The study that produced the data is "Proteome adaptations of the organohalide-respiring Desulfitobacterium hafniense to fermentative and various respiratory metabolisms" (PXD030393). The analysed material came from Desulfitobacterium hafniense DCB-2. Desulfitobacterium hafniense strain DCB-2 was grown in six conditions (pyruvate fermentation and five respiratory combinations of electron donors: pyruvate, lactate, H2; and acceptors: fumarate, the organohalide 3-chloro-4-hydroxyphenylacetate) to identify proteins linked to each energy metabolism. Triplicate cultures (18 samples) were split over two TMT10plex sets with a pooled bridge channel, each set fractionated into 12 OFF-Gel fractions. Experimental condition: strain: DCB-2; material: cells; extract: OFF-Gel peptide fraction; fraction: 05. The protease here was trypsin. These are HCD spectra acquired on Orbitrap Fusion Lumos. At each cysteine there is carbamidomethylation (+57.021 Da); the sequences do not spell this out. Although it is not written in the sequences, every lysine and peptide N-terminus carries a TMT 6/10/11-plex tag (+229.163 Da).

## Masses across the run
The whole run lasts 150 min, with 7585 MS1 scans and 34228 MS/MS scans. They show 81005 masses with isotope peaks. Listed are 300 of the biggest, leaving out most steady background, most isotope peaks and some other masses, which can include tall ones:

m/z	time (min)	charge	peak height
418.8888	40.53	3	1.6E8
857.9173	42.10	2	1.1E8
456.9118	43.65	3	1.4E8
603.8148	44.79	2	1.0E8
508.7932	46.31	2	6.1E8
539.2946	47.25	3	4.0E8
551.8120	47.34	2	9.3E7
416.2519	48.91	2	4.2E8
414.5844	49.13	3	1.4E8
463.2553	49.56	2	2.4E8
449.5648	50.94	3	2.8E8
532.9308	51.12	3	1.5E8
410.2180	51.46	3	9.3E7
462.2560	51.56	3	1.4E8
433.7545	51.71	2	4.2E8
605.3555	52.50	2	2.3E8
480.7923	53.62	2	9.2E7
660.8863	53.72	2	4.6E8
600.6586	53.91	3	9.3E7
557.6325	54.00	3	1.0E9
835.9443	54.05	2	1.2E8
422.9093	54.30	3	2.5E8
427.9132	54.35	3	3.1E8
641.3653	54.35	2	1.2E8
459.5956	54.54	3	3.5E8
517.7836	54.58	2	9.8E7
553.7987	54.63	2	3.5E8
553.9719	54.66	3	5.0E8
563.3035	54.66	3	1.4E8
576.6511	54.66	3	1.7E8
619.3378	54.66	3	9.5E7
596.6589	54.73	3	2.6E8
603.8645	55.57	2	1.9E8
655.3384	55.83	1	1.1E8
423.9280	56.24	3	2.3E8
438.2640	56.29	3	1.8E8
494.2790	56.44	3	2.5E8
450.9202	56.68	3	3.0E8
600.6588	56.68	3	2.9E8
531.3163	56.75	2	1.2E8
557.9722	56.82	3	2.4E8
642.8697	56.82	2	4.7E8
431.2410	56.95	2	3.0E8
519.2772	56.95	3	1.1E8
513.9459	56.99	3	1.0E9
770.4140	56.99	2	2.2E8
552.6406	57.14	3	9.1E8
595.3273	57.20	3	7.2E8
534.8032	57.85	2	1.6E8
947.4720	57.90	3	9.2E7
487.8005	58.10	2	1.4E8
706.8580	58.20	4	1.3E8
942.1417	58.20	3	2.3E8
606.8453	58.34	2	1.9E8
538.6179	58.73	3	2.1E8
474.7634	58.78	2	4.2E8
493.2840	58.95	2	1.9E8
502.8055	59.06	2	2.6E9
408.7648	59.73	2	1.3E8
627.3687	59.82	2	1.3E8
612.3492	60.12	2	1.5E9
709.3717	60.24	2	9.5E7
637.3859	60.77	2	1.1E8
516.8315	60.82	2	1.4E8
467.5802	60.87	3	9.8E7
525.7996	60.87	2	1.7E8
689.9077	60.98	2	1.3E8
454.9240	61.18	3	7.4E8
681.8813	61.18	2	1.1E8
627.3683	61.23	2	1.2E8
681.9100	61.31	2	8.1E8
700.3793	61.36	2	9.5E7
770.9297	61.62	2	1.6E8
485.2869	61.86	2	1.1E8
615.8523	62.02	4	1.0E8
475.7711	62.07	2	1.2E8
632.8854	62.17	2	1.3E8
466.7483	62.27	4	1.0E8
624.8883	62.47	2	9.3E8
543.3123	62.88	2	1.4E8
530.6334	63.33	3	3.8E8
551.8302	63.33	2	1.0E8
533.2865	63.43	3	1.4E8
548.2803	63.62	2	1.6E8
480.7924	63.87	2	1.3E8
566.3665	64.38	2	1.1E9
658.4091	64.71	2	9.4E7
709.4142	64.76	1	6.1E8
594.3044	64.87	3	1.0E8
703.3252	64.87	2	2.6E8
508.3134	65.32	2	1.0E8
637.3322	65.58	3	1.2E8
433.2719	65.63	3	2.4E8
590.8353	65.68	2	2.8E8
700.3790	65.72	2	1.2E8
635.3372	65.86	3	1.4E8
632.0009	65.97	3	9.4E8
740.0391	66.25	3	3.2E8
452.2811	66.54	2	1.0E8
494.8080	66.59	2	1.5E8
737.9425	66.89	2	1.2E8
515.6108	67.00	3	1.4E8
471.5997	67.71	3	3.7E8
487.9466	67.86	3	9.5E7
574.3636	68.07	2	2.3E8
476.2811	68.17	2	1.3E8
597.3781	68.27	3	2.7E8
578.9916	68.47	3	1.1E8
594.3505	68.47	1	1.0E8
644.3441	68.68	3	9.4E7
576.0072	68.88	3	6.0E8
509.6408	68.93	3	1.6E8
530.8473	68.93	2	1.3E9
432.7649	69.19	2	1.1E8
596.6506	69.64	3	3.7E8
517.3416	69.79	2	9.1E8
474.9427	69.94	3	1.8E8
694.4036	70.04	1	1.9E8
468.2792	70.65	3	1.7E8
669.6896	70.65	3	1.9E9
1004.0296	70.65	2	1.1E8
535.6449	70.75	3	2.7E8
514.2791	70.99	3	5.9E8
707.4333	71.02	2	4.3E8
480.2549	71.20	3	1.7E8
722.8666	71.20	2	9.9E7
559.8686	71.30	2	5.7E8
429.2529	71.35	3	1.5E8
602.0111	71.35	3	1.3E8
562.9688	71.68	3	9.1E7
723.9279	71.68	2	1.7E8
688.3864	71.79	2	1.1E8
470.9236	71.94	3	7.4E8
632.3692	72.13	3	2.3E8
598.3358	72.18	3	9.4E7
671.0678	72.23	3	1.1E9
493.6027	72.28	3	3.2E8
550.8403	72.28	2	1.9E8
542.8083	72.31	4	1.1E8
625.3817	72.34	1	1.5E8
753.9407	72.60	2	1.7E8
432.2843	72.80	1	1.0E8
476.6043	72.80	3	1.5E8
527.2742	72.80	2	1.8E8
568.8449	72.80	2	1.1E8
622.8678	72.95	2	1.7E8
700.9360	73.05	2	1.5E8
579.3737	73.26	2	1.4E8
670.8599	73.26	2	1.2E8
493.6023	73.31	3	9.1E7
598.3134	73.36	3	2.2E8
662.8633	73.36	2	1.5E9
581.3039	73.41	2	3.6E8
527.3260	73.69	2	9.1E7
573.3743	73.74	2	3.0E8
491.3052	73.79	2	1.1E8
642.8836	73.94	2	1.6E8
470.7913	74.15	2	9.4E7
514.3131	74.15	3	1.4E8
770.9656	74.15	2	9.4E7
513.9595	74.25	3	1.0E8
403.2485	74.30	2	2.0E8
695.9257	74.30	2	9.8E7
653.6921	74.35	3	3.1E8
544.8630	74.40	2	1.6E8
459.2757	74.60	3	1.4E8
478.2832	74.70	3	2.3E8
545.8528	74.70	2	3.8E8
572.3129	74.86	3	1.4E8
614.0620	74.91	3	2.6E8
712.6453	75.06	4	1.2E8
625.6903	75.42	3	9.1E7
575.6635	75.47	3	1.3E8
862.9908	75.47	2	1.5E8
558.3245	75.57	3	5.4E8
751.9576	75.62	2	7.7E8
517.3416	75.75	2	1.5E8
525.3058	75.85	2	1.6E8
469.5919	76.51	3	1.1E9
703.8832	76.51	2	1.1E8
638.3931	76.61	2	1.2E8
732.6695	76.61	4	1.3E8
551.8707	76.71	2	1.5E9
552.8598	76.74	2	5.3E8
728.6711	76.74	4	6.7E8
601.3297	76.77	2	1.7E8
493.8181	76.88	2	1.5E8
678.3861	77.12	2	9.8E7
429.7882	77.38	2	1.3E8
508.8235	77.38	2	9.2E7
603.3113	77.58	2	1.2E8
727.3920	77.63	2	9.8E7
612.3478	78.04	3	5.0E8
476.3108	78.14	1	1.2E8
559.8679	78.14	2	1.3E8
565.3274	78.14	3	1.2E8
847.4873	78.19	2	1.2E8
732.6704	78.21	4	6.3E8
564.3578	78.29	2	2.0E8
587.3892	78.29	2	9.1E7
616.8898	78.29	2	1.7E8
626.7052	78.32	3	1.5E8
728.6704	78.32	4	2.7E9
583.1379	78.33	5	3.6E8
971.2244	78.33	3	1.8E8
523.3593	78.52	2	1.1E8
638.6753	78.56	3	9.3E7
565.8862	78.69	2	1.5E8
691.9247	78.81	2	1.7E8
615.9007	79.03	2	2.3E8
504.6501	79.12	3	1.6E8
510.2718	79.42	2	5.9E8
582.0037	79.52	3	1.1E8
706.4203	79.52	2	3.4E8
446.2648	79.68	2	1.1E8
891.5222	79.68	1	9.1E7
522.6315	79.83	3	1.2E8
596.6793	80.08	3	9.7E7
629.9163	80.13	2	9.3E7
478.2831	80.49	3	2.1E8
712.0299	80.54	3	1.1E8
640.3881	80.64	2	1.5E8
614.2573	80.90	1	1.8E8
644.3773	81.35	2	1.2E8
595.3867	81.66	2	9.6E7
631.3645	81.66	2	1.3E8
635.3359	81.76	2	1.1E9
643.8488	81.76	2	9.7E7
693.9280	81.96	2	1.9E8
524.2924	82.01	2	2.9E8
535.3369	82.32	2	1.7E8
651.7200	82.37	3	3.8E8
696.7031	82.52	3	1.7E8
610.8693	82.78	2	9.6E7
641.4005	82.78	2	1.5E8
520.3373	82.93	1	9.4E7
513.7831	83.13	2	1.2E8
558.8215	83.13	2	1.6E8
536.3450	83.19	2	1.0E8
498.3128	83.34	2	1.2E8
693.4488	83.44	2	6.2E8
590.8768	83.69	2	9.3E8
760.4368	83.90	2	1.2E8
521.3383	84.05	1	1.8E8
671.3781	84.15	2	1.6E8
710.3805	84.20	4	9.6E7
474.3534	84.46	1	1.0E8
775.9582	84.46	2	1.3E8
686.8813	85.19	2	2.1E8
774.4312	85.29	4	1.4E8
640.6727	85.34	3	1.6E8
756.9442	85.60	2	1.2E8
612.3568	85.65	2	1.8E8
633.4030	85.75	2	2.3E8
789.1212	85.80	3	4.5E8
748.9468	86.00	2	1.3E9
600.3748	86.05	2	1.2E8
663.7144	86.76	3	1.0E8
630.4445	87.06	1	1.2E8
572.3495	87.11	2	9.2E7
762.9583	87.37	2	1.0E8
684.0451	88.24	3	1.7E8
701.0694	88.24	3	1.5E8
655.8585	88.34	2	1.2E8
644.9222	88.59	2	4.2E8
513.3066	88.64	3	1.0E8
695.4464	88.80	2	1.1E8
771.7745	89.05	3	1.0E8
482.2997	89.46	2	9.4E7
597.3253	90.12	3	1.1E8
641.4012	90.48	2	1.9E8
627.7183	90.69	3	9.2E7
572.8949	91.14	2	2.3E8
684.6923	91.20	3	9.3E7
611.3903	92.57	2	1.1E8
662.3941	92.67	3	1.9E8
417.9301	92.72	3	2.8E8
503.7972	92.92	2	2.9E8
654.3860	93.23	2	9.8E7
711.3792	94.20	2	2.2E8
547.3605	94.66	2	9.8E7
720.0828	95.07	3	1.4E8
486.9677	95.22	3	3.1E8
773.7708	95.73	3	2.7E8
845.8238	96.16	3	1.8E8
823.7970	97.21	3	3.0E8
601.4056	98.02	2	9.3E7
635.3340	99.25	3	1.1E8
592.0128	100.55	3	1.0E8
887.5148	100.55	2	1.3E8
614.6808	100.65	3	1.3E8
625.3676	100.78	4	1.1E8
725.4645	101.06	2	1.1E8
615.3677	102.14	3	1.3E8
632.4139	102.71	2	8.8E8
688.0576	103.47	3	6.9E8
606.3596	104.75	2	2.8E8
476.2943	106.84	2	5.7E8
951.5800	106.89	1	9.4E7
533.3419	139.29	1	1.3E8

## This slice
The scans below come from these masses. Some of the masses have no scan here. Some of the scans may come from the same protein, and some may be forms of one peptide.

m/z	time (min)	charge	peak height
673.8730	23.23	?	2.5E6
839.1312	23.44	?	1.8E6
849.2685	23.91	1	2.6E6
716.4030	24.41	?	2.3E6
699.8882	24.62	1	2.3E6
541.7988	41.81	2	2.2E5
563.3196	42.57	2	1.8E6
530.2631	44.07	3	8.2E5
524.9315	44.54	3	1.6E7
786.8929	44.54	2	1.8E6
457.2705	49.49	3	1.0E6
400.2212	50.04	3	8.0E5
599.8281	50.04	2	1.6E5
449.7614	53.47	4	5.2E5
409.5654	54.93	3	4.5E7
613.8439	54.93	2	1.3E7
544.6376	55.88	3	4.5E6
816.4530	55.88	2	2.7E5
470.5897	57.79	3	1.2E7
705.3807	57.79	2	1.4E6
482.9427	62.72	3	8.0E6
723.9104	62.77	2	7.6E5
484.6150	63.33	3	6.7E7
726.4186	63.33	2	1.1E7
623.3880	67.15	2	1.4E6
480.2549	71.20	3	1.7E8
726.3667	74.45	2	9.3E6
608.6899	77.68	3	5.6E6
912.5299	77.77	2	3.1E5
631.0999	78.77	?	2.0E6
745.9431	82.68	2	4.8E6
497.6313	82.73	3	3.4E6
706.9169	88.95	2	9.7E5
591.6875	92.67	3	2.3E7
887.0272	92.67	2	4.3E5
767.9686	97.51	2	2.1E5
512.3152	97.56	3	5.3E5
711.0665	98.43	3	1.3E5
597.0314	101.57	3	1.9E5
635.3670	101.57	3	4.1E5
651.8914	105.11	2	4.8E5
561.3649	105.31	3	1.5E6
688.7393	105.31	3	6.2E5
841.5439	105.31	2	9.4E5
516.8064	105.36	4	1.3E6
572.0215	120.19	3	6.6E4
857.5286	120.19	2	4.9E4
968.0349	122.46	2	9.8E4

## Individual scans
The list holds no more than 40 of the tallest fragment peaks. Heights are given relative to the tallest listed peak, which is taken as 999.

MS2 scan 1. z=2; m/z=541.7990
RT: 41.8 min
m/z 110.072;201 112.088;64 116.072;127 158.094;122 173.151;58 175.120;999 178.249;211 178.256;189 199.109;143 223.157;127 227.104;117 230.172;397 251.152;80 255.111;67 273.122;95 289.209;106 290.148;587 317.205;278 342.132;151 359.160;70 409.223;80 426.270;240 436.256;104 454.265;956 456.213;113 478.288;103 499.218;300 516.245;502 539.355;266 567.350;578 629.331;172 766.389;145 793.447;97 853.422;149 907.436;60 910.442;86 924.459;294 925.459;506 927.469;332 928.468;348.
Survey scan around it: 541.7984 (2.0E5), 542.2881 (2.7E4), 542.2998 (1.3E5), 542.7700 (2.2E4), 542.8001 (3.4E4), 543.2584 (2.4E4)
Peptide: SHIPEDR
Reliability: confident, 98%
Other possibilities: nothing close
Interpreted peaks:
  175.120 y1
  290.148 y2
  516.245 y4
  629.331 y5
  766.389 y6
  317.205 b1
  454.265 b2
  567.350 b3
  793.447 b5
  158.094 y1-NH3
  273.122 y2-NH3
  499.218 y4-NH3
  436.256 b2-H2O
  289.209 a1
  426.270 a2
  539.355 a3
  199.109 internal PE-CO
  223.157 internal HI-CO
  227.104 internal PE
  251.152 internal HI
  342.132 internal PED
  110.072 imm. H
  112.088 imm. R-NH3
  230.172 intact tag

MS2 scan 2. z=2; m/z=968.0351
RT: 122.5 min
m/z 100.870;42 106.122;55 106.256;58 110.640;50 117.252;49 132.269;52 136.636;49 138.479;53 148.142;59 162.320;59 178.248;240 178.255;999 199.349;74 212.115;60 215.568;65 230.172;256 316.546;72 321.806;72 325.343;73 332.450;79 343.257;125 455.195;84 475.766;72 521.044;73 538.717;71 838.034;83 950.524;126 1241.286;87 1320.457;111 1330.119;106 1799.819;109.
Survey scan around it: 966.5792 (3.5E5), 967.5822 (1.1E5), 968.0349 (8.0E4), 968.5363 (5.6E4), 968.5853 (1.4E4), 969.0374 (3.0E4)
Peptide: unidentified

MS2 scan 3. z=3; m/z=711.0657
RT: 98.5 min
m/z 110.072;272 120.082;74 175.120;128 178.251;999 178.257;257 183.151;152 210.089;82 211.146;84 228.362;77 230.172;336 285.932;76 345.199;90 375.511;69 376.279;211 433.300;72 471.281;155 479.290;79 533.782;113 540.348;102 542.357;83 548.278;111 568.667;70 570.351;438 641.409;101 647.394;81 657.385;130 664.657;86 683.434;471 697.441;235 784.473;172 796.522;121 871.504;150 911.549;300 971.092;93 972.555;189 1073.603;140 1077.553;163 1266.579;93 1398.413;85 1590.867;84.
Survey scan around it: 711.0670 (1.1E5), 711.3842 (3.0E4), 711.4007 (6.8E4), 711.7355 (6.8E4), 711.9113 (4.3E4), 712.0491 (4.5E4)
Peptide: PGSVLIDM[Oxidation]TTSSPLLAQR
Reliability: confident, 99%
Other possibilities: nothing close
Interpreted peaks:
  175.120 y1
  697.441 y6
  784.473 y7
  871.504 y8
  972.555 y9
  1073.603 y10
  471.281 b3
  570.351 b4
  683.434 b5
  796.522 b6
  911.549 b7
  542.357 a4
  230.172 intact tag

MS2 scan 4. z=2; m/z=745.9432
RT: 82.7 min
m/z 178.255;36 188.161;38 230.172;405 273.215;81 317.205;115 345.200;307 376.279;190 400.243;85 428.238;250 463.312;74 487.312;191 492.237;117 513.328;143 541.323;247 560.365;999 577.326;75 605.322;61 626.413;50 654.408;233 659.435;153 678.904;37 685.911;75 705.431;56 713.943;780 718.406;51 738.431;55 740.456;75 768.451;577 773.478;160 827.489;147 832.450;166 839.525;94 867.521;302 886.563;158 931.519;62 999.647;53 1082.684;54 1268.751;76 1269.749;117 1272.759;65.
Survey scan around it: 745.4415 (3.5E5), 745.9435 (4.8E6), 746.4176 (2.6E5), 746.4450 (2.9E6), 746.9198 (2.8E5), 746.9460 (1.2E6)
Peptide: DM[Oxidation]ILNVPSK
Reliability: confident, 99%
Other possibilities: nothing close
Interpreted peaks:
  376.279 y1
  463.312 y2
  560.365 y3
  659.435 y4
  773.478 y5
  886.563 y6
  999.647 y7
  345.200 b1
  492.237 b2
  605.322 b3
  718.406 b4
  832.450 b5
  931.519 b6
  1082.684 y8-CH4SO
  428.238 b2-CH4SO
  541.323 b3-CH4SO
  654.408 b4-CH4SO
  768.451 b5-CH4SO
  867.521 b6-CH4SO
  317.205 a1
  577.326 a3
  713.943 p-CH4SO++
  230.172 intact tag

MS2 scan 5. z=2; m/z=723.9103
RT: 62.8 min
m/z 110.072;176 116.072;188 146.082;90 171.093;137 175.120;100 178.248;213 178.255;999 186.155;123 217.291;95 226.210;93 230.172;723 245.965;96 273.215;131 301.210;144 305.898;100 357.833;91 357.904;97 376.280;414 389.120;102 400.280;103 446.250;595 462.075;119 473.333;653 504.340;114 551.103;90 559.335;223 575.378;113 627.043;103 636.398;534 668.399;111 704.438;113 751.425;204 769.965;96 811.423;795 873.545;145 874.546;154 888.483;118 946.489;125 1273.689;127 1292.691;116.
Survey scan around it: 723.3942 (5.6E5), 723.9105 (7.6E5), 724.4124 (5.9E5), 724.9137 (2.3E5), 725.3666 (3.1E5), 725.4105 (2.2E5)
Peptide: TDLHDYPK
Reliability: confident, 99%
Other possibilities: nothing close
Interpreted peaks:
  376.280 y1
  473.333 y2
  636.398 y3
  751.425 y4
  888.483 y5
  446.250 b2
  559.335 b3
  811.423 b5
  110.072 imm. H
  230.172 intact tag

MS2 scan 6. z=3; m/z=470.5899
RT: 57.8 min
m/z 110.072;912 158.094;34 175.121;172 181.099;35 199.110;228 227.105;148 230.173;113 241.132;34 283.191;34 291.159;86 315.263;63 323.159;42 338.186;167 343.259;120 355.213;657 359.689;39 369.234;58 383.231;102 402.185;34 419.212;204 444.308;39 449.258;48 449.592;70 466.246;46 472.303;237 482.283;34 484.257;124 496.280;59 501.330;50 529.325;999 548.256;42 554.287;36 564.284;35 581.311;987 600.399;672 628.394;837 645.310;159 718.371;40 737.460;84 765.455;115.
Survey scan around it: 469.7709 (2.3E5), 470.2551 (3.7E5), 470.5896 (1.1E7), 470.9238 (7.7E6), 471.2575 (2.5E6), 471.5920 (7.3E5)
Peptide: LEGVHPEPM[Oxidation]R
Reliability: confident, 99%
Other possibilities: nothing close
Interpreted peaks:
  175.121 y1
  419.212 y3
  548.256 y4
  645.310 y5
  323.159 y5++
  343.259 b1
  472.303 b2
  529.325 b3
  628.394 b4
  765.455 b5
  383.231 b5++
  496.280 b7++
  158.094 y1-NH3
  355.213 y3-CH4SO
  402.185 y3-NH3
  484.257 y4-CH4SO
  581.311 y5-CH4SO
  291.159 y5-CH4SO++
  718.371 y6-CH4SO
  315.263 a1
  444.308 a2
  501.330 a3
  600.399 a4
  737.460 a5
  449.258 p-CH4SO+++
  199.110 internal PE-CO
  227.105 internal PE
  110.072 imm. H
  230.173 intact tag
  449.592 p-CH4SO+++ 13C

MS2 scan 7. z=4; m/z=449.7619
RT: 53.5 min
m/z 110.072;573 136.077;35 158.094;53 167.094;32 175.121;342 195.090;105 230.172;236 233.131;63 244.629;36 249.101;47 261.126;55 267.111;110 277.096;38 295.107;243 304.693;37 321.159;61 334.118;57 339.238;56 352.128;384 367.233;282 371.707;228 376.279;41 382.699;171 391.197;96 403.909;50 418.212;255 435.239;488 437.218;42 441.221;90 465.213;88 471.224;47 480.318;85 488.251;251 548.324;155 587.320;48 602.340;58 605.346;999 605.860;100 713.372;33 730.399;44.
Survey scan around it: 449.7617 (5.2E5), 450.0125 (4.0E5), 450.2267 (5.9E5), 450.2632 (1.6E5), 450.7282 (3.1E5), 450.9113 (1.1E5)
Peptide: HIQKEDVPSER
Reliability: confident, 99%
Other possibilities: nothing close
Interpreted peaks:
  175.121 y1
  391.197 y3
  488.251 y4
  244.629 y4++
  587.320 y5
  367.233 b1
  480.318 b2
  304.693 b3++
  403.909 b6+++
  158.094 y1-NH3
  471.224 y4-NH3
  339.238 a1
  602.340 internal KED
  730.399 internal QKED
  110.072 imm. H
  230.172 intact tag

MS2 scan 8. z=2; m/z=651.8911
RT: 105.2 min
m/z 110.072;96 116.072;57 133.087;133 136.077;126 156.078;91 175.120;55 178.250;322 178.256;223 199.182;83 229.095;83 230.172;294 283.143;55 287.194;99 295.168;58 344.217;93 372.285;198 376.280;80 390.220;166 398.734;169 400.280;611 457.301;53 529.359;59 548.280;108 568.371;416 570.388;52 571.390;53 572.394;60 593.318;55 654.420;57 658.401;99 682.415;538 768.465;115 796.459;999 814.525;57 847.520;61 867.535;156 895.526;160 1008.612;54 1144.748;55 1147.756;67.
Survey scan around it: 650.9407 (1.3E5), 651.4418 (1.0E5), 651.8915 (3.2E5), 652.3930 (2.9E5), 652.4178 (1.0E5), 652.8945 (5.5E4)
Peptide: GLPANNVILY
Reliability: confident, 99%
Other possibilities: nothing close
Interpreted peaks:
  295.168 y2
  287.194 b1
  400.280 b2
  568.371 b4
  682.415 b5
  796.459 b6
  895.526 b7
  1008.612 b8
  372.285 a2
  654.420 a5
  768.465 a6
  867.535 a7
  229.095 internal NN
  283.143 internal PAN
  136.077 imm. Y
  230.172 intact tag

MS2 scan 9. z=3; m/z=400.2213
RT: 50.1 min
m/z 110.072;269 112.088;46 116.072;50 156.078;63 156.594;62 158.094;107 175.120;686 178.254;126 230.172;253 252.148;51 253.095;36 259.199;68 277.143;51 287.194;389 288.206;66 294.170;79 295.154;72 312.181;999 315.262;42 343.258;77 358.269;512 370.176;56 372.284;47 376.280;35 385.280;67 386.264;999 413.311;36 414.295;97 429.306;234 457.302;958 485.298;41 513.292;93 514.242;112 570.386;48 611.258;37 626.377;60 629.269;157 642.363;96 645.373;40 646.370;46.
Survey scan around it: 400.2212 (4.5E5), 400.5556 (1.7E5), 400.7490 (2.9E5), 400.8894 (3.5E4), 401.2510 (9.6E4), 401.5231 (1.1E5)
Peptide: GVAIN[Deamidated]SDHR
Reliability: confident, 99%
Other possibilities: nothing close
Interpreted peaks:
  175.120 y1
  312.181 y2
  156.594 y2++
  514.242 y4
  629.269 y5
  287.194 b1
  386.264 b2
  457.302 b3
  570.386 b4
  158.094 y1-NH3
  294.170 y2-H2O
  295.154 y2-NH3
  611.258 y5-H2O
  259.199 a1
  358.269 a2
  429.306 a3
  253.095 internal DH
  110.072 imm. H
  112.088 imm. R-NH3
  230.172 intact tag

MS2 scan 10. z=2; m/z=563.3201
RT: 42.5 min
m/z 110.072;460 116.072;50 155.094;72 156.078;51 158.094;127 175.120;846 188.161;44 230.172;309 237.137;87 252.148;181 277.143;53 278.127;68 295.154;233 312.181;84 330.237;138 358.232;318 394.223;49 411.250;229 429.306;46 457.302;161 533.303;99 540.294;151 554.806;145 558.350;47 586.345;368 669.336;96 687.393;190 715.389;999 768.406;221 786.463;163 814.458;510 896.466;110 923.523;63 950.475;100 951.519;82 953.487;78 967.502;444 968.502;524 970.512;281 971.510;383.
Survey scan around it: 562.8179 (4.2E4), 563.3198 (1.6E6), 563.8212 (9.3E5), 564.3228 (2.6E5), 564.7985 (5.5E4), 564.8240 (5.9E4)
Peptide: QVEEVHR
Reliability: confident, 99%
Other possibilities: nothing close
Interpreted peaks:
  175.120 y1
  312.181 y2
  411.250 y3
  540.294 y4
  669.336 y5
  768.406 y6
  358.232 b1
  457.302 b2
  586.345 b3
  715.389 b4
  814.458 b5
  951.519 b6
  158.094 y1-NH3
  295.154 y2-NH3
  394.223 y3-NH3
  330.237 a1
  429.306 a2
  558.350 a3
  687.393 a4
  786.463 a5
  923.523 a6
  554.806 p-NH3++
  237.137 internal VH
  110.072 imm. H
  230.172 intact tag

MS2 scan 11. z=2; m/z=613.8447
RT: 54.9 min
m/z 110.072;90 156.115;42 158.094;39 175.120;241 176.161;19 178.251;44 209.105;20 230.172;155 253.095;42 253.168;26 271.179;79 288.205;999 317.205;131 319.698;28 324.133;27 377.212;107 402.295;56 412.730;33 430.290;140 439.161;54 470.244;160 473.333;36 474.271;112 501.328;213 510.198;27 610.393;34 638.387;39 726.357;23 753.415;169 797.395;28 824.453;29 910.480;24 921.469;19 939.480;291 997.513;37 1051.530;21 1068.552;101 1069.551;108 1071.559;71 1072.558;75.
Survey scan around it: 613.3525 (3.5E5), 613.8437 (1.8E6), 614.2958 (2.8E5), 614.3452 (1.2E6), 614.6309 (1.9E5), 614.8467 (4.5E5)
Peptide: SLAHDADIR
Reliability: confident, 99%
Other possibilities: nothing close
Interpreted peaks:
  175.120 y1
  288.205 y2
  474.271 y4
  726.357 y6
  797.395 y7
  910.480 y8
  317.205 b1
  430.290 b2
  501.328 b3
  638.387 b4
  319.698 b4++
  753.415 b5
  377.212 b5++
  824.453 b6
  412.730 b6++
  939.480 b7
  470.244 b7++
  158.094 y1-NH3
  271.179 y2-NH3
  921.469 b7-H2O
  402.295 a2
  473.333 a3
  610.393 a4
  209.105 internal AH
  253.095 internal HD
  324.133 internal AHD
  439.161 internal HDAD
  110.072 imm. H
  230.172 intact tag

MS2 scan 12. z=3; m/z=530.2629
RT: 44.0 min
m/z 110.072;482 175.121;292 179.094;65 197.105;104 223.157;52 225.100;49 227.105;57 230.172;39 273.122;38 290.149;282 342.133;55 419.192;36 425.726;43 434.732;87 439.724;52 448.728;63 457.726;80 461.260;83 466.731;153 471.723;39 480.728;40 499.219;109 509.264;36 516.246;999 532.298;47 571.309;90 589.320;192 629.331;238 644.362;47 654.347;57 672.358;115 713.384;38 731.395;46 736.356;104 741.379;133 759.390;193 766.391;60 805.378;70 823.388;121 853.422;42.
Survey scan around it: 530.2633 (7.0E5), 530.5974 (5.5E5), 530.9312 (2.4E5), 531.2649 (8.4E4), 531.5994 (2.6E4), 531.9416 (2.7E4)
Relative to scan 1, the neutral mass is about 506.18 Da heavier. The peaks in common include that scan's y1, y2, y4, y5 and y6. Shifted by that mass: scan 1's b1 to 823.388 (b6 here).
Peptide: SQAGM[Dioxidation]SHIPEDR
Reliability: leaning, 80%
Other possibilities: nothing close
Interpreted peaks:
  175.121 y1
  290.149 y2
  419.192 y3
  516.246 y4
  629.331 y5
  766.391 y6
  853.422 y7
  736.356 b5
  823.388 b6
  480.728 b7++
  273.122 y2-NH3
  499.219 y4-NH3
  805.378 b6-H2O
  471.723 b7-H2O++
  197.105 internal SH-CO
  225.100 internal SH
  227.105 internal PE
  342.133 internal PED
  110.072 imm. H
  230.172 intact tag

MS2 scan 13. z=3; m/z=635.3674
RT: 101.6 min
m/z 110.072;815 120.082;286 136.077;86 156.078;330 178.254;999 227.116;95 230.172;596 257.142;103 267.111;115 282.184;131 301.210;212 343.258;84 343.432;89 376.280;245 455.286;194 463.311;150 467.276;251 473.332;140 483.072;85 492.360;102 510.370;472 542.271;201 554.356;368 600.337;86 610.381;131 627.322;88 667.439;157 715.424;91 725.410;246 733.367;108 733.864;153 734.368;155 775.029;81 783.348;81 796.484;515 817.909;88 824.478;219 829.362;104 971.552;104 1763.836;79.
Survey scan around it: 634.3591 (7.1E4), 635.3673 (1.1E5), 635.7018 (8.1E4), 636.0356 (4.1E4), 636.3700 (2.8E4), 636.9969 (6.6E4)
Peptide: APGVIEHFVDFSK
Reliability: confident, 99%
Other possibilities: nothing close
Interpreted peaks:
  376.280 y1
  463.311 y2
  610.381 y3
  725.410 y4
  824.478 y5
  971.552 y6
  301.210 b1
  455.286 b3
  554.356 b4
  667.439 b5
  796.484 b6
  467.276 b7++
  267.111 internal EH
  110.072 imm. H
  120.082 imm. F
  230.172 intact tag

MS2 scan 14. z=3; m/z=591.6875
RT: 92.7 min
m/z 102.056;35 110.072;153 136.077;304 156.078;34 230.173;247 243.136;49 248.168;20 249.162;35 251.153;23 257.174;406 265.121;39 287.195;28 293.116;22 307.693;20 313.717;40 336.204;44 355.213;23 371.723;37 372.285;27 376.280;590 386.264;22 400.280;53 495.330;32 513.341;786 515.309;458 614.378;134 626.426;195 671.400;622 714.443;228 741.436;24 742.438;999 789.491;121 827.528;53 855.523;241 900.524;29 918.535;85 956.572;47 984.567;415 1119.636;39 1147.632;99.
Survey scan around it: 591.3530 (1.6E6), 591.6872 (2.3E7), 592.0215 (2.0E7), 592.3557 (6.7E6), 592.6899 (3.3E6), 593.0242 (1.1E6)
Peptide: GLDVGAIEYIHK
Reliability: confident, 99%
Other possibilities: nothing close
Interpreted peaks:
  376.280 y1
  513.341 y2
  257.174 y2++
  626.426 y3
  313.717 y3++
  789.491 y4
  918.535 y5
  287.195 b1
  400.280 b2
  515.309 b3
  614.378 b4
  671.400 b5
  742.438 b6
  855.523 b7
  984.567 b8
  1147.632 b9
  495.330 y2-H2O
  900.524 y5-H2O
  372.285 a2
  714.443 a6
  827.528 a7
  956.572 a8
  1119.636 a9
  243.136 internal IE
  251.153 internal IH
  265.121 internal EY-CO
  293.116 internal EY
  102.056 imm. E
  110.072 imm. H
  136.077 imm. Y
  230.173 intact tag

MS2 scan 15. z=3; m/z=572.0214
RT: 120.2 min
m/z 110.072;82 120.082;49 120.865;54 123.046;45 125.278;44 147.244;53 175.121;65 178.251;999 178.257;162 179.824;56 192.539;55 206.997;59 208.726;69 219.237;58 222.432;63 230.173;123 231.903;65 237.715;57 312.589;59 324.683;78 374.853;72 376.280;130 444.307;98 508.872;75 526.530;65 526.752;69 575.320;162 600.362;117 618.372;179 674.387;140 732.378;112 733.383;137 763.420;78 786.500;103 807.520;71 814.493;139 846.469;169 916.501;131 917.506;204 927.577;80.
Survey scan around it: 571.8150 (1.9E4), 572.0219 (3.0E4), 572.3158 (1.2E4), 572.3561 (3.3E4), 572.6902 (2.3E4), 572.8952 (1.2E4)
Peptide: ITSSPVLLVLDATR
Reliability: confident, 99%
Other possibilities: nothing close
Interpreted peaks:
  175.121 y1
  575.320 y5
  674.387 y6
  444.307 b2
  618.372 b4
  814.493 b6
  927.577 b7
  600.362 b4-H2O
  786.500 a6
  230.173 intact tag

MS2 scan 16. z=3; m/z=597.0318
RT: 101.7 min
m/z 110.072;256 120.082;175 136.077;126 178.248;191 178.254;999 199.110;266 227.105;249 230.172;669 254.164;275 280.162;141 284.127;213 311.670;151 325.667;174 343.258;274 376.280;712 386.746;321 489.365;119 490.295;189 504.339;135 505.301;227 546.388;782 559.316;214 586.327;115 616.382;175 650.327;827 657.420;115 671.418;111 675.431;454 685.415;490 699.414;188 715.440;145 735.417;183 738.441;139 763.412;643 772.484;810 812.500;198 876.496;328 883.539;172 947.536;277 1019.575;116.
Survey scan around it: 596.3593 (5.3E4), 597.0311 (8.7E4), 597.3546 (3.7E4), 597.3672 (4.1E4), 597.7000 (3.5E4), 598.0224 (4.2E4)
Peptide: GIIGDPVAVSFQK
Reliability: fairly confident, 90%
Other possibilities: nothing close
Interpreted peaks:
  376.280 y1
  504.339 y2
  738.441 y4
  685.415 b5
  120.082 imm. F
  230.172 intact tag

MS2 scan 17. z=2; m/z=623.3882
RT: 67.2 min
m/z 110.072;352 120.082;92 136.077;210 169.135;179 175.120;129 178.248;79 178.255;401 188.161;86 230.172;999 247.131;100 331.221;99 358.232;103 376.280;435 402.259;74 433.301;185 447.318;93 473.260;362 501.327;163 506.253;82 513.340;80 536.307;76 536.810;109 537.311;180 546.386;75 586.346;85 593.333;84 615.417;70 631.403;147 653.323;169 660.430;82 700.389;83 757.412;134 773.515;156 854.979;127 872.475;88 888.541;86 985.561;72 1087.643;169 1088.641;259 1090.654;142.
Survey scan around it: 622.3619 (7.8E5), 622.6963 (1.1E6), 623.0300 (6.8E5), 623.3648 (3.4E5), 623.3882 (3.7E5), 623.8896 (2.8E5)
Peptide: QDINGIK
Reliability: confident, 99%
Other possibilities: nothing close
Interpreted peaks:
  376.280 y1
  546.386 y3
  660.430 y4
  773.515 y5
  888.541 y6
  358.232 b1
  473.260 b2
  586.346 b3
  700.389 b4
  757.412 b5
  230.172 intact tag

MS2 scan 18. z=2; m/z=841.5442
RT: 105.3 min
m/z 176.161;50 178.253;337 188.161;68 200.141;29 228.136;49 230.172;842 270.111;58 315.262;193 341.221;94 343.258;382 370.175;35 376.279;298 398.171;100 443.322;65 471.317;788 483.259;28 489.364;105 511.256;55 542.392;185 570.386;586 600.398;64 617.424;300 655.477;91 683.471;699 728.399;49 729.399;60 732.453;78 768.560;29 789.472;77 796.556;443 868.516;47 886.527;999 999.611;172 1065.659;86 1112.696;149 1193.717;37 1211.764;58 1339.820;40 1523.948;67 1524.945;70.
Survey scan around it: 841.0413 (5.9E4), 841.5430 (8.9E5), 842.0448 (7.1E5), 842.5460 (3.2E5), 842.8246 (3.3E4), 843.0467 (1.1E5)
Peptide: IQVLLPGDQLK
Reliability: confident, 99%
Other possibilities: nothing close
Interpreted peaks:
  376.279 y1
  489.364 y2
  617.424 y3
  732.453 y4
  789.472 y5
  886.527 y6
  999.611 y7
  1112.696 y8
  1211.764 y9
  1339.820 y10
  343.258 b1
  471.317 b2
  570.386 b3
  683.471 b4
  796.556 b5
  1065.659 b8
  1193.717 b9
  600.398 y3-NH3
  868.516 y6-H2O
  315.262 a1
  443.322 a2
  542.392 a3
  655.477 a4
  768.560 a5
  200.141 internal QV-CO
  228.136 internal QV
  270.111 internal PGD
  341.221 internal QVL
  398.171 internal PGDQ
  511.256 internal PGDQL
  230.172 intact tag

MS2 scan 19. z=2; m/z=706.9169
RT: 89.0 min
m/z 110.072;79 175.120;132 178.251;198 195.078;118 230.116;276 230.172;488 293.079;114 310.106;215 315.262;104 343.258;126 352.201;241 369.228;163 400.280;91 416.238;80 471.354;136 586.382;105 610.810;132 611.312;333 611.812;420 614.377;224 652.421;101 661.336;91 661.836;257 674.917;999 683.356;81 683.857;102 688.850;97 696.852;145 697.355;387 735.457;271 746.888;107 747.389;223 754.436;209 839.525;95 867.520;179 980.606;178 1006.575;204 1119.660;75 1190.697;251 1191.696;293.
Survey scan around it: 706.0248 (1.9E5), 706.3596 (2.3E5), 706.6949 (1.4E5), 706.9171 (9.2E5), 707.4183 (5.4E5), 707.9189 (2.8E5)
Peptide: LGVDM[Oxidation]GILPPR
Reliability: confident, 99%
Other possibilities: nothing close
Interpreted peaks:
  175.120 y1
  369.228 y3
  652.421 y6
  343.258 b1
  400.280 b2
  614.377 b4
  352.201 y3-NH3
  735.457 y7-CH4SO
  1006.575 y10-CH4SO
  754.436 b6-CH4SO
  867.520 b7-CH4SO
  980.606 b8-CH4SO
  315.262 a1
  471.354 a3
  586.382 a4
  674.917 p-CH4SO++
  230.172 intact tag

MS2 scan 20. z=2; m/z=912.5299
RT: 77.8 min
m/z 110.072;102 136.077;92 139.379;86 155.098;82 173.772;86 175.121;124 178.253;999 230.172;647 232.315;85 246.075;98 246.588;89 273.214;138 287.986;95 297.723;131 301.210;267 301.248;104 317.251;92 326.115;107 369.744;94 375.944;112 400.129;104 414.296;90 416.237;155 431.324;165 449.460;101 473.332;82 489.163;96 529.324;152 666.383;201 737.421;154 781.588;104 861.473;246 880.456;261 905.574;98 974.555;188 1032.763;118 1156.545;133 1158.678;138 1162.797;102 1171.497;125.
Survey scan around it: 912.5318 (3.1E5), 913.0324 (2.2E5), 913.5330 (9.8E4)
Peptide: GEIHALLGENGAGK
Reliability: fairly confident, 90%
Other possibilities: nothing close
Interpreted peaks:
  861.473 y7
  974.555 y8
  1158.678 y10
  416.237 b2
  529.324 b3
  666.383 b4
  737.421 b5
  110.072 imm. H
  230.172 intact tag

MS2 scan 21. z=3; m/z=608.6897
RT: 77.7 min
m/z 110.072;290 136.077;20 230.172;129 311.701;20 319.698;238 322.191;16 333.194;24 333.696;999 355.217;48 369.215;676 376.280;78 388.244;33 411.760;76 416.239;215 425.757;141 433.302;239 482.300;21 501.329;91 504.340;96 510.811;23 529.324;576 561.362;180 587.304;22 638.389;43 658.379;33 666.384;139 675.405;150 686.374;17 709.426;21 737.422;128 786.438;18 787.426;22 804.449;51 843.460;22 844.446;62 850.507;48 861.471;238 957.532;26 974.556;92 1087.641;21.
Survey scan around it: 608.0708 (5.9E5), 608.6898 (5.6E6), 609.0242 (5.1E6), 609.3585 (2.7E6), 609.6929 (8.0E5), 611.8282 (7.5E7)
Same neutral mass as scan 20, in a different charge state and at about the same time. The peaks in common include that scan's b2, b3, b4, b5, y7 and y8.
Peptide: GEIHALLGENGAGK
Reliability: confident, 99%
Other possibilities: nothing close
Interpreted peaks:
  376.280 y1
  433.302 y2
  504.340 y3
  561.362 y4
  675.405 y5
  804.449 y6
  861.471 y7
  974.556 y8
  1087.641 y9
  416.239 b2
  529.324 b3
  666.384 b4
  333.696 b4++
  737.422 b5
  369.215 b5++
  850.507 b6
  425.757 b6++
  482.300 b7++
  510.811 b8++
  658.379 y5-NH3
  786.438 y6-H2O
  787.426 y6-NH3
  843.460 y7-H2O
  844.446 y7-NH3
  957.532 y8-NH3
  388.244 a2
  501.329 a3
  638.389 a4
  709.426 a5
  322.191 internal IHA
  110.072 imm. H
  230.172 intact tag

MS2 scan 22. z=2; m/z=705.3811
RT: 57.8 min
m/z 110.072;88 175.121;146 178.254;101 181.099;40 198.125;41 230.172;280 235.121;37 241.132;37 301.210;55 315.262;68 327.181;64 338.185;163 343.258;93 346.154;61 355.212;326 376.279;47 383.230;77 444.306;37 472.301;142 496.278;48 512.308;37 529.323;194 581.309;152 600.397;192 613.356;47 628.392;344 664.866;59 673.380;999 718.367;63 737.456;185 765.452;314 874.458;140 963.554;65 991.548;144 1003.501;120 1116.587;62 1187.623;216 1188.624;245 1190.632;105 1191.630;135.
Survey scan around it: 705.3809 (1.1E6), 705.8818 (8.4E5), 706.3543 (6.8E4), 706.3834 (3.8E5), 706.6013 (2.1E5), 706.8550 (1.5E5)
Same neutral mass as scan 6, at another charge and at about the same time. Shared peaks include that scan's b1, b2, b3, b4, b5, b5++, b7++ and y1.
Peptide: LEGVHPEPM[Oxidation]R
Reliability: confident, 99%
Other possibilities: nothing close
Interpreted peaks:
  175.121 y1
  343.258 b1
  472.301 b2
  529.323 b3
  628.392 b4
  765.452 b5
  383.230 b5++
  991.548 b7
  496.278 b7++
  355.212 y3-CH4SO
  581.309 y5-CH4SO
  718.367 y6-CH4SO
  874.458 y8-CH4SO
  1003.501 y9-CH4SO
  315.262 a1
  444.306 a2
  600.397 a4
  737.456 a5
  963.554 a7
  673.380 p-CH4SO++
  110.072 imm. H
  230.172 intact tag

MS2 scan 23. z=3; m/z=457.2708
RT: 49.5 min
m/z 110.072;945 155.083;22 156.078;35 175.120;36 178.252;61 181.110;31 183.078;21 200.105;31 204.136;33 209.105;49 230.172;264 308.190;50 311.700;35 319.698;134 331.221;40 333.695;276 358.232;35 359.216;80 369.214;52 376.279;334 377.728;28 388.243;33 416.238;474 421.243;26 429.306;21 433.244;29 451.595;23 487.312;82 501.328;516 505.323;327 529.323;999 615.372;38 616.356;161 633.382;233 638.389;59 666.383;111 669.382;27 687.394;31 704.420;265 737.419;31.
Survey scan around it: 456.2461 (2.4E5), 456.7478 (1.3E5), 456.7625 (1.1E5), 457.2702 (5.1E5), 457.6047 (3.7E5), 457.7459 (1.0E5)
Peptide: EGIHAQQ[Deamidated]K
Reliability: confident, 99%
Other possibilities: nothing close
Interpreted peaks:
  376.279 y1
  505.323 y2
  633.382 y3
  704.420 y4
  421.243 y5++
  359.216 b1
  416.238 b2
  529.323 b3
  666.383 b4
  333.695 b4++
  737.419 b5
  369.214 b5++
  433.244 b6++
  487.312 y2-H2O
  615.372 y3-H2O
  616.356 y3-NH3
  687.394 y4-NH3
  331.221 a1
  388.243 a2
  501.328 a3
  638.389 a4
  451.595 p-NH3+++
  181.110 internal HA-CO
  200.105 internal AQ
  209.105 internal HA
  110.072 imm. H
  230.172 intact tag

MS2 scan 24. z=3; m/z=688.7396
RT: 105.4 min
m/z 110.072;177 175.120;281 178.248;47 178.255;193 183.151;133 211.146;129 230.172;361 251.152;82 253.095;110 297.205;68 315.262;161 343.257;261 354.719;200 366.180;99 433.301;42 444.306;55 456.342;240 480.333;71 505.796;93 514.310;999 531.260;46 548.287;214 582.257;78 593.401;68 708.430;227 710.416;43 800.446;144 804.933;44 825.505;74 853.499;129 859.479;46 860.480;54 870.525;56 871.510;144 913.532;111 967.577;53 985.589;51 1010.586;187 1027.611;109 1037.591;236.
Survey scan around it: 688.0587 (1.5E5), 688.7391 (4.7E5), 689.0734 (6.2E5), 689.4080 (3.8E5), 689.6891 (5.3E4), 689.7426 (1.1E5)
Peptide: ILHDITDPLIRPFER
Reliability: confident, 99%
Other possibilities: nothing close
Interpreted peaks:
  175.120 y1
  548.287 y4
  1027.611 y8
  514.310 y8++
  804.933 y13++
  343.257 b1
  456.342 b2
  593.401 b3
  297.205 b3++
  708.430 b4
  354.719 b4++
  1037.591 b7
  531.260 y4-NH3
  800.446 y6-NH3
  913.532 y7-NH3
  1010.586 y8-NH3
  505.796 y8-NH3++
  315.262 a1
  183.151 internal PL-CO
  211.146 internal PL
  251.152 internal LH
  253.095 internal HD
  366.180 internal LHD
  480.333 internal PLIR
  110.072 imm. H
  230.172 intact tag

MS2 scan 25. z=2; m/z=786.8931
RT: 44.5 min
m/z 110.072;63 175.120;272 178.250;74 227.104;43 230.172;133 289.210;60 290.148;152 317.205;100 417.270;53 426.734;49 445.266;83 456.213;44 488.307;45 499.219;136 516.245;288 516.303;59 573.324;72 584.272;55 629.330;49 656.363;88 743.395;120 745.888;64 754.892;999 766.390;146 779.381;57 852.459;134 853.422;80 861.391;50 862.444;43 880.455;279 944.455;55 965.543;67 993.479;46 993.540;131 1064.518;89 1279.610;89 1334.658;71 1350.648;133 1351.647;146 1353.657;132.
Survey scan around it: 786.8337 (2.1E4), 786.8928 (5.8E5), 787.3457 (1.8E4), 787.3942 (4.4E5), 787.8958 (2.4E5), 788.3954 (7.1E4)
Compared with scan 1, this peptide measures about 490.19 Da heavier. Recurring here: that scan's b1, y1, y2, y4, y5 and y6. Shifted by that mass: that scan's b2 to 944.455 (b7 here).
Peptide: SQAGM[Oxidation]SHIPEDR
Reliability: confident, 99%
Other possibilities: nothing close
Interpreted peaks:
  175.120 y1
  290.148 y2
  516.245 y4
  629.330 y5
  766.390 y6
  853.422 y7
  317.205 b1
  445.266 b2
  516.303 b3
  573.324 b4
  944.455 b7
  499.219 y4-NH3
  993.479 y9-CH4SO
  1064.518 y10-CH4SO
  656.363 b5-CH4SO
  743.395 b6-CH4SO
  880.455 b7-CH4SO
  993.540 b8-CH4SO
  1334.658 b11-CH4SO
  289.210 a1
  417.270 a2
  488.307 a3
  754.892 p-CH4SO++
  110.072 imm. H
  230.172 intact tag

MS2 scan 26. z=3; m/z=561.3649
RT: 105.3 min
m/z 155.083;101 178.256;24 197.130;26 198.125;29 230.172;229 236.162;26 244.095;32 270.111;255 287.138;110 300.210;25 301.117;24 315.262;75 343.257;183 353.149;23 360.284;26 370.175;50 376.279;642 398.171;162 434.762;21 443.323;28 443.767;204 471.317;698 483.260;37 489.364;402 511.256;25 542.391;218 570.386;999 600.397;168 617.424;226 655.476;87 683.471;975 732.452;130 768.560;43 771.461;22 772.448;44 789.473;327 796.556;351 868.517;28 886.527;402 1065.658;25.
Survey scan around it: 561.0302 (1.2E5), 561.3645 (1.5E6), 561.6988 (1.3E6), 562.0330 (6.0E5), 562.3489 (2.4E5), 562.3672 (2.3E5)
The same neutral mass as scan 18, in a different charge state and at about the same time. The peaks in common include scan 18's b5, b8, y1, y2, y3, y4, y5 and y6.
Peptide: IQVLLPGDQLK
Reliability: confident, 99%
Other possibilities: nothing close
Interpreted peaks:
  376.279 y1
  489.364 y2
  617.424 y3
  732.452 y4
  789.473 y5
  886.527 y6
  443.767 y6++
  343.257 b1
  471.317 b2
  570.386 b3
  683.471 b4
  796.556 b5
  1065.658 b8
  600.397 y3-NH3
  771.461 y5-H2O
  772.448 y5-NH3
  868.517 y6-H2O
  434.762 y6-H2O++
  315.262 a1
  443.323 a2
  542.391 a3
  655.476 a4
  768.560 a5
  155.083 internal PG
  244.095 internal DQ
  270.111 internal PGD
  301.117 internal GDQ
  398.171 internal PGDQ
  511.256 internal PGDQL
  230.172 intact tag

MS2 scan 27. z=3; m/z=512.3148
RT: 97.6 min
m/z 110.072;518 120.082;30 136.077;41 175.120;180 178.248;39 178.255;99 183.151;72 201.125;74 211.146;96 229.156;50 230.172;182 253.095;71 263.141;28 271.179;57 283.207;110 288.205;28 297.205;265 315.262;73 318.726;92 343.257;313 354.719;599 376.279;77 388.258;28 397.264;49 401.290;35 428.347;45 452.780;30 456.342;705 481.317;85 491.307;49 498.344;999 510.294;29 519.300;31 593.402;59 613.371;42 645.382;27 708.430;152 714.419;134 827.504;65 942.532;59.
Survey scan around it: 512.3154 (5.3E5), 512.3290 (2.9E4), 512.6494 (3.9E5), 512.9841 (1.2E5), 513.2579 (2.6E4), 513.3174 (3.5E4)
Against scan 24, the neutral mass is about 529.27 Da lighter. The peaks in common include scan 24's b1, b2, b3, b3++, b4, b4++ and y1. Moved by the same mass: scan 24's y8 to 498.344 (y4 here).
Peptide: ILHDITDPLIR
Reliability: confident, 99%
Other possibilities: nothing close
Interpreted peaks:
  175.120 y1
  288.205 y2
  401.290 y3
  498.344 y4
  613.371 y5
  714.419 y6
  827.504 y7
  942.532 y8
  343.257 b1
  456.342 b2
  593.402 b3
  297.205 b3++
  708.430 b4
  354.719 b4++
  519.300 b7++
  271.179 y2-NH3
  481.317 y4-NH3
  452.780 b6-H2O++
  510.294 b7-H2O++
  315.262 a1
  428.347 a2
  183.151 internal PL-CO
  211.146 internal PL
  253.095 internal HD
  110.072 imm. H
  230.172 intact tag

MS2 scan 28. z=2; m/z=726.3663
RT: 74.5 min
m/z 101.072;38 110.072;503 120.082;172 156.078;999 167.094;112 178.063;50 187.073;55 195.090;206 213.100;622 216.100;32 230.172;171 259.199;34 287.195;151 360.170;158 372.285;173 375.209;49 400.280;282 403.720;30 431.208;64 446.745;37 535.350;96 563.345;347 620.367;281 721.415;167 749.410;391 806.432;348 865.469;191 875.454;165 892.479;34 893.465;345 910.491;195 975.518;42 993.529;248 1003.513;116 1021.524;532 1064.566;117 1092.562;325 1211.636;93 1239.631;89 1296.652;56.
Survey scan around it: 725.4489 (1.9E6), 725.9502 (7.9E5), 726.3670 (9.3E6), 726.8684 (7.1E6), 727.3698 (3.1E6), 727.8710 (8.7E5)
Peptide: GLYGEGSQAFGH
Reliability: confident, 99%
Other possibilities: nothing close
Interpreted peaks:
  156.078 y1
  213.100 y2
  360.170 y3
  431.208 y4
  287.195 b1
  400.280 b2
  563.345 b3
  620.367 b4
  749.410 b5
  806.432 b6
  893.465 b7
  1021.524 b8
  1092.562 b9
  1239.631 b10
  1296.652 b11
  195.090 y2-H2O
  875.454 b7-H2O
  1003.513 b8-H2O
  259.199 a1
  372.285 a2
  535.350 a3
  721.415 a5
  865.469 a7
  993.529 a8
  1064.566 a9
  1211.636 a10
  187.073 internal GE
  216.100 internal SQ
  101.072 imm. Q
  110.072 imm. H
  120.082 imm. F
  230.172 intact tag

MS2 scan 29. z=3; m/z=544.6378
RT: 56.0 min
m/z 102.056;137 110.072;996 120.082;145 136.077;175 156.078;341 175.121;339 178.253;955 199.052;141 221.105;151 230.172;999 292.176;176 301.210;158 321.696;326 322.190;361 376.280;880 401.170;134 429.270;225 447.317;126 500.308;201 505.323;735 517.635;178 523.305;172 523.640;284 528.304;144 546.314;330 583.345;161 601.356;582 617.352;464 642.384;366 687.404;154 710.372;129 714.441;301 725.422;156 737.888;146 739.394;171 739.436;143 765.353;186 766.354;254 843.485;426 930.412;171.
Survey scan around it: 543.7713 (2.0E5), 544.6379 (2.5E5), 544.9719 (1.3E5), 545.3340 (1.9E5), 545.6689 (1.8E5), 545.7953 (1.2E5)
Peptide: AQATLEM[Oxidation]HEK
Reliability: confident, 99%
Other possibilities: nothing close
Interpreted peaks:
  376.280 y1
  505.323 y2
  642.384 y3
  321.696 y3++
  301.210 b1
  429.270 b2
  500.308 b3
  601.356 b4
  714.441 b5
  843.485 b6
  725.422 y4-CH4SO
  583.345 b4-H2O
  523.305 p-CH4SO+++
  102.056 imm. E
  110.072 imm. H
  230.172 intact tag
  523.640 p-CH4SO+++ 13C

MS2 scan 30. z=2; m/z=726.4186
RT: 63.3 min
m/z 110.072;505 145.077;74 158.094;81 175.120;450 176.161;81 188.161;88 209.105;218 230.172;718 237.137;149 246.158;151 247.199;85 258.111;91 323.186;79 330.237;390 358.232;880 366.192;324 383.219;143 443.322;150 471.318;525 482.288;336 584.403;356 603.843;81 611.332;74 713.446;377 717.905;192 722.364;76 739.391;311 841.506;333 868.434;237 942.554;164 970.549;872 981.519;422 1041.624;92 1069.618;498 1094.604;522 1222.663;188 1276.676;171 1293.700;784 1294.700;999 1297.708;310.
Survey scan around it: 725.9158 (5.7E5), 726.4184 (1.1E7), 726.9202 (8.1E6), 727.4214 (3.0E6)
Peptide: QIIEQEVHAR
Reliability: confident, 99%
Other possibilities: nothing close
Interpreted peaks:
  175.120 y1
  246.158 y2
  383.219 y3
  482.288 y4
  611.332 y5
  739.391 y6
  868.434 y7
  981.519 y8
  1094.604 y9
  358.232 b1
  471.318 b2
  584.403 b3
  713.446 b4
  841.506 b5
  970.549 b6
  1069.618 b7
  603.843 b8++
  158.094 y1-NH3
  366.192 y3-NH3
  722.364 y6-NH3
  330.237 a1
  443.322 a2
  942.554 a6
  1041.624 a7
  717.905 p-NH3++
  209.105 internal HA
  237.137 internal VH
  258.111 internal EQ
  110.072 imm. H
  230.172 intact tag

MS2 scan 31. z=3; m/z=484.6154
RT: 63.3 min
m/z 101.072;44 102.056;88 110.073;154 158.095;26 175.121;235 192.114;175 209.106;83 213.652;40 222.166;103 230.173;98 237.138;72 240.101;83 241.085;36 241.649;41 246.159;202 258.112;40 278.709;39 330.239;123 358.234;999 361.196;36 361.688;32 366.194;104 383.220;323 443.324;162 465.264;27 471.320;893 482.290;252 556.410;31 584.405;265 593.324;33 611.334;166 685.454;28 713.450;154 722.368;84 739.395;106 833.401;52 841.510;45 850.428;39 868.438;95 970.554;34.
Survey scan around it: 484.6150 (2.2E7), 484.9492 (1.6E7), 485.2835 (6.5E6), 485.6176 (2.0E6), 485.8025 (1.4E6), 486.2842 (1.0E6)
The same neutral mass as scan 30, in a different charge state and at about the same time. Shared peaks include that scan's b6, y1, y2, y3, y4, y5, y6 and y7.
Peptide: QIIEQEVHAR
Reliability: confident, 99%
Other possibilities: nothing close
Interpreted peaks:
  175.121 y1
  246.159 y2
  383.220 y3
  192.114 y3++
  482.290 y4
  241.649 y4++
  611.334 y5
  739.395 y6
  868.438 y7
  358.234 b1
  471.320 b2
  584.405 b3
  713.450 b4
  841.510 b5
  970.554 b6
  158.095 y1-NH3
  366.194 y3-NH3
  465.264 y4-NH3
  593.324 y5-H2O
  722.368 y6-NH3
  361.196 y6-H2O++
  361.688 y6-NH3++
  850.428 y7-H2O
  330.239 a1
  443.324 a2
  556.410 a3
  685.454 a4
  209.106 internal HA
  237.138 internal VH
  240.101 internal EQ-H2O
  258.112 internal EQ
  101.072 imm. Q
  102.056 imm. E
  110.073 imm. H
  230.173 intact tag

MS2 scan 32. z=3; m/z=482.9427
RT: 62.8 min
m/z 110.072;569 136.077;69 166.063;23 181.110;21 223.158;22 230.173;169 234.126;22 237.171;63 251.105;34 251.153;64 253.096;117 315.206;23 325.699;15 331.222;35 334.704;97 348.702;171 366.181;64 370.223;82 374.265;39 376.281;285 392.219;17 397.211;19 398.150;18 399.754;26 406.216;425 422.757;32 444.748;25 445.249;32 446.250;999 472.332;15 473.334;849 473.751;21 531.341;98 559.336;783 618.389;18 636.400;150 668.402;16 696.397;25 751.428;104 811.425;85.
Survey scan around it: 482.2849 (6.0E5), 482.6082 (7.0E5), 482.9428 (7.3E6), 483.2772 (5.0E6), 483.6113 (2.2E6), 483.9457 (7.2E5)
The same neutral mass as scan 5, at another charge and at about the same time. Recurring here: scan 5's b2, b3, b5, y1, y2, y3 and y4.
Peptide: TDLHDYPK
Reliability: confident, 99%
Other possibilities: nothing close
Interpreted peaks:
  376.281 y1
  473.334 y2
  237.171 y2++
  636.400 y3
  751.428 y4
  444.748 y5++
  331.222 b1
  446.250 b2
  559.336 b3
  696.397 b4
  348.702 b4++
  811.425 b5
  406.216 b5++
  618.389 y3-H2O
  397.211 b5-H2O++
  531.341 a3
  668.402 a4
  223.158 internal LH-CO
  251.153 internal LH
  253.096 internal HD
  366.181 internal DLH
  110.072 imm. H
  136.077 imm. Y
  230.173 intact tag

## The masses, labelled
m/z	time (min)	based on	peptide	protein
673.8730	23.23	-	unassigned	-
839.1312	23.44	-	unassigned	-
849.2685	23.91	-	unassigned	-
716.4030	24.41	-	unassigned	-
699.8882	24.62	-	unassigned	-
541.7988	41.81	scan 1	SHIPEDR	ABC transporter related (B8FSS8)
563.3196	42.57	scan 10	QVEEVHR	AAA+ ATPase domain-containing protein (B8G2F2)
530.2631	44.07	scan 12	SQAGM[Dioxidation]SHIPEDR (uncertain)	ABC transporter related (B8FSS8), if the peptide is right
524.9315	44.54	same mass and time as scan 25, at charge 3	SQAGM[Oxidation]SHIPEDR	ABC transporter related (B8FSS8)
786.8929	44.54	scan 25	SQAGM[Oxidation]SHIPEDR	ABC transporter related (B8FSS8)
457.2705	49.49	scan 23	EGIHAQQ[Deamidated]K	CSN1S1 of Bos taurus, a contaminant
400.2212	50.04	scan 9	GVAIN[Deamidated]SDHR	mcsB
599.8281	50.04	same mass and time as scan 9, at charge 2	GVAIN[Deamidated]SDHR	mcsB
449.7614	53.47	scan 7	HIQKEDVPSER	CSN1S1 of Bos taurus, a contaminant
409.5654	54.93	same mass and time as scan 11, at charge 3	SLAHDADIR	Uncharacterized protein (B8FVP7)
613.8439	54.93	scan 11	SLAHDADIR	Uncharacterized protein (B8FVP7)
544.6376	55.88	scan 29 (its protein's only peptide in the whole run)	AQATLEM[Oxidation]HEK	Circadian input-output histidine kinase CikA (B8G222) (rests on one peptide)
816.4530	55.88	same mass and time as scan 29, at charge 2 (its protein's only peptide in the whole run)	AQATLEM[Oxidation]HEK	Circadian input-output histidine kinase CikA (B8G222) (rests on one peptide)
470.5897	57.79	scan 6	LEGVHPEPM[Oxidation]R	AAA+ ATPase domain-containing protein (B8G2F2)
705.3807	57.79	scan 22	LEGVHPEPM[Oxidation]R	AAA+ ATPase domain-containing protein (B8G2F2)
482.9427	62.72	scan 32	TDLHDYPK	AAA+ ATPase domain-containing protein (B8G2F2)
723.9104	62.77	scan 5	TDLHDYPK	AAA+ ATPase domain-containing protein (B8G2F2)
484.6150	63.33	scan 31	QIIEQEVHAR	mcsB
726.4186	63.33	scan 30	QIIEQEVHAR	mcsB
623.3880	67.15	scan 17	QDINGIK	Uncharacterized protein (B8FVP7)
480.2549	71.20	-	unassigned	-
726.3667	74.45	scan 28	GLYGEGSQAFGH	mcsB
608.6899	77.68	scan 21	GEIHALLGENGAGK	ABC transporter related (B8FSS8)
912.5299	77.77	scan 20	GEIHALLGENGAGK	ABC transporter related (B8FSS8)
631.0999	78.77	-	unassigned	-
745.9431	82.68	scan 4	DM[Oxidation]ILNVPSK	Citrate synthase (B8FY79)
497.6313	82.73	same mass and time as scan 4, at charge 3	DM[Oxidation]ILNVPSK	Citrate synthase (B8FY79)
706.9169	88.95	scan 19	LGVDM[Oxidation]GILPPR	mcsB
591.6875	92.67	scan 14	GLDVGAIEYIHK	ABC transporter related (B8FSS8)
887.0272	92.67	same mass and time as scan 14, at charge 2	GLDVGAIEYIHK	ABC transporter related (B8FSS8)
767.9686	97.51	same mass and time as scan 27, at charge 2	ILHDITDPLIR	YggT family protein (B8FT39)
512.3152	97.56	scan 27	ILHDITDPLIR	YggT family protein (B8FT39)
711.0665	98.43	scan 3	PGSVLIDM[Oxidation]TTSSPLLAQR	6-phosphogluconate dehydrogenase NAD-binding (B8G256)
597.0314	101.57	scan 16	GIIGDPVAVSFQK	AAA+ ATPase domain-containing protein (B8G2F2)
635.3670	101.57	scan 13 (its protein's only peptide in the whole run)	APGVIEHFVDFSK	ATPase (B8FYY0) (rests on one peptide)
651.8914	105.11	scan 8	GLPANNVILY	AAA+ ATPase domain-containing protein (B8G2F2)
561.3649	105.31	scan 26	IQVLLPGDQLK	mcsB
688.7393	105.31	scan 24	ILHDITDPLIRPFER	YggT family protein (B8FT39)
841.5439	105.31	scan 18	IQVLLPGDQLK	mcsB
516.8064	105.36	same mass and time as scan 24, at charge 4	ILHDITDPLIRPFER	YggT family protein (B8FT39)
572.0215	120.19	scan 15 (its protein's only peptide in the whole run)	ITSSPVLLVLDATR	cbiA (rests on one peptide)
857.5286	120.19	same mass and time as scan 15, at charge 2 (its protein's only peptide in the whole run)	ITSSPVLLVLDATR	cbiA (rests on one peptide)
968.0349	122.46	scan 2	unassigned	-

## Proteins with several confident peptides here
- Scans 1, 14, 20, 21 and 25: 4 peptides of ABC transporter related (Dhaf_2258, B8FSS8). These scans cover residues 31-44, 332-343 and 434-445 of its 514 residues. Scan 12 may belong here too.
- Scans 5, 6, 8, 10, 16, 22 and 32: 5 peptides of AAA+ ATPase domain-containing protein (Dhaf_3284, B8G2F2). These scans cover residues 21-33, 223-232, 256-265, 296-303 and 369-375 of its 459 residues.
- Scans 7 and 23: 2 peptides of Alpha-S1-casein (CSN1S1, P02662, Bos taurus), a common contaminant. These scans cover residues 95-105 and 140-147 of its 214 residues.
- Scans 9, 18, 19, 26, 28, 30 and 31: 5 peptides of Protein-arginine kinase (mcsB, B8G1T2). These scans cover residues 103-111, 124-134, 206-217, 244-253 and 295-305 of its 350 residues.
- Scans 11 and 17: 2 peptides of Uncharacterized protein (Dhaf_4444, B8FVP7). These scans cover residues 75-81 and 105-113 of its 119 residues.
- Scans 24 and 27: 2 peptides of YggT family protein (Dhaf_4045, B8FT39). These scans cover residues 42-56 of its 95 residues.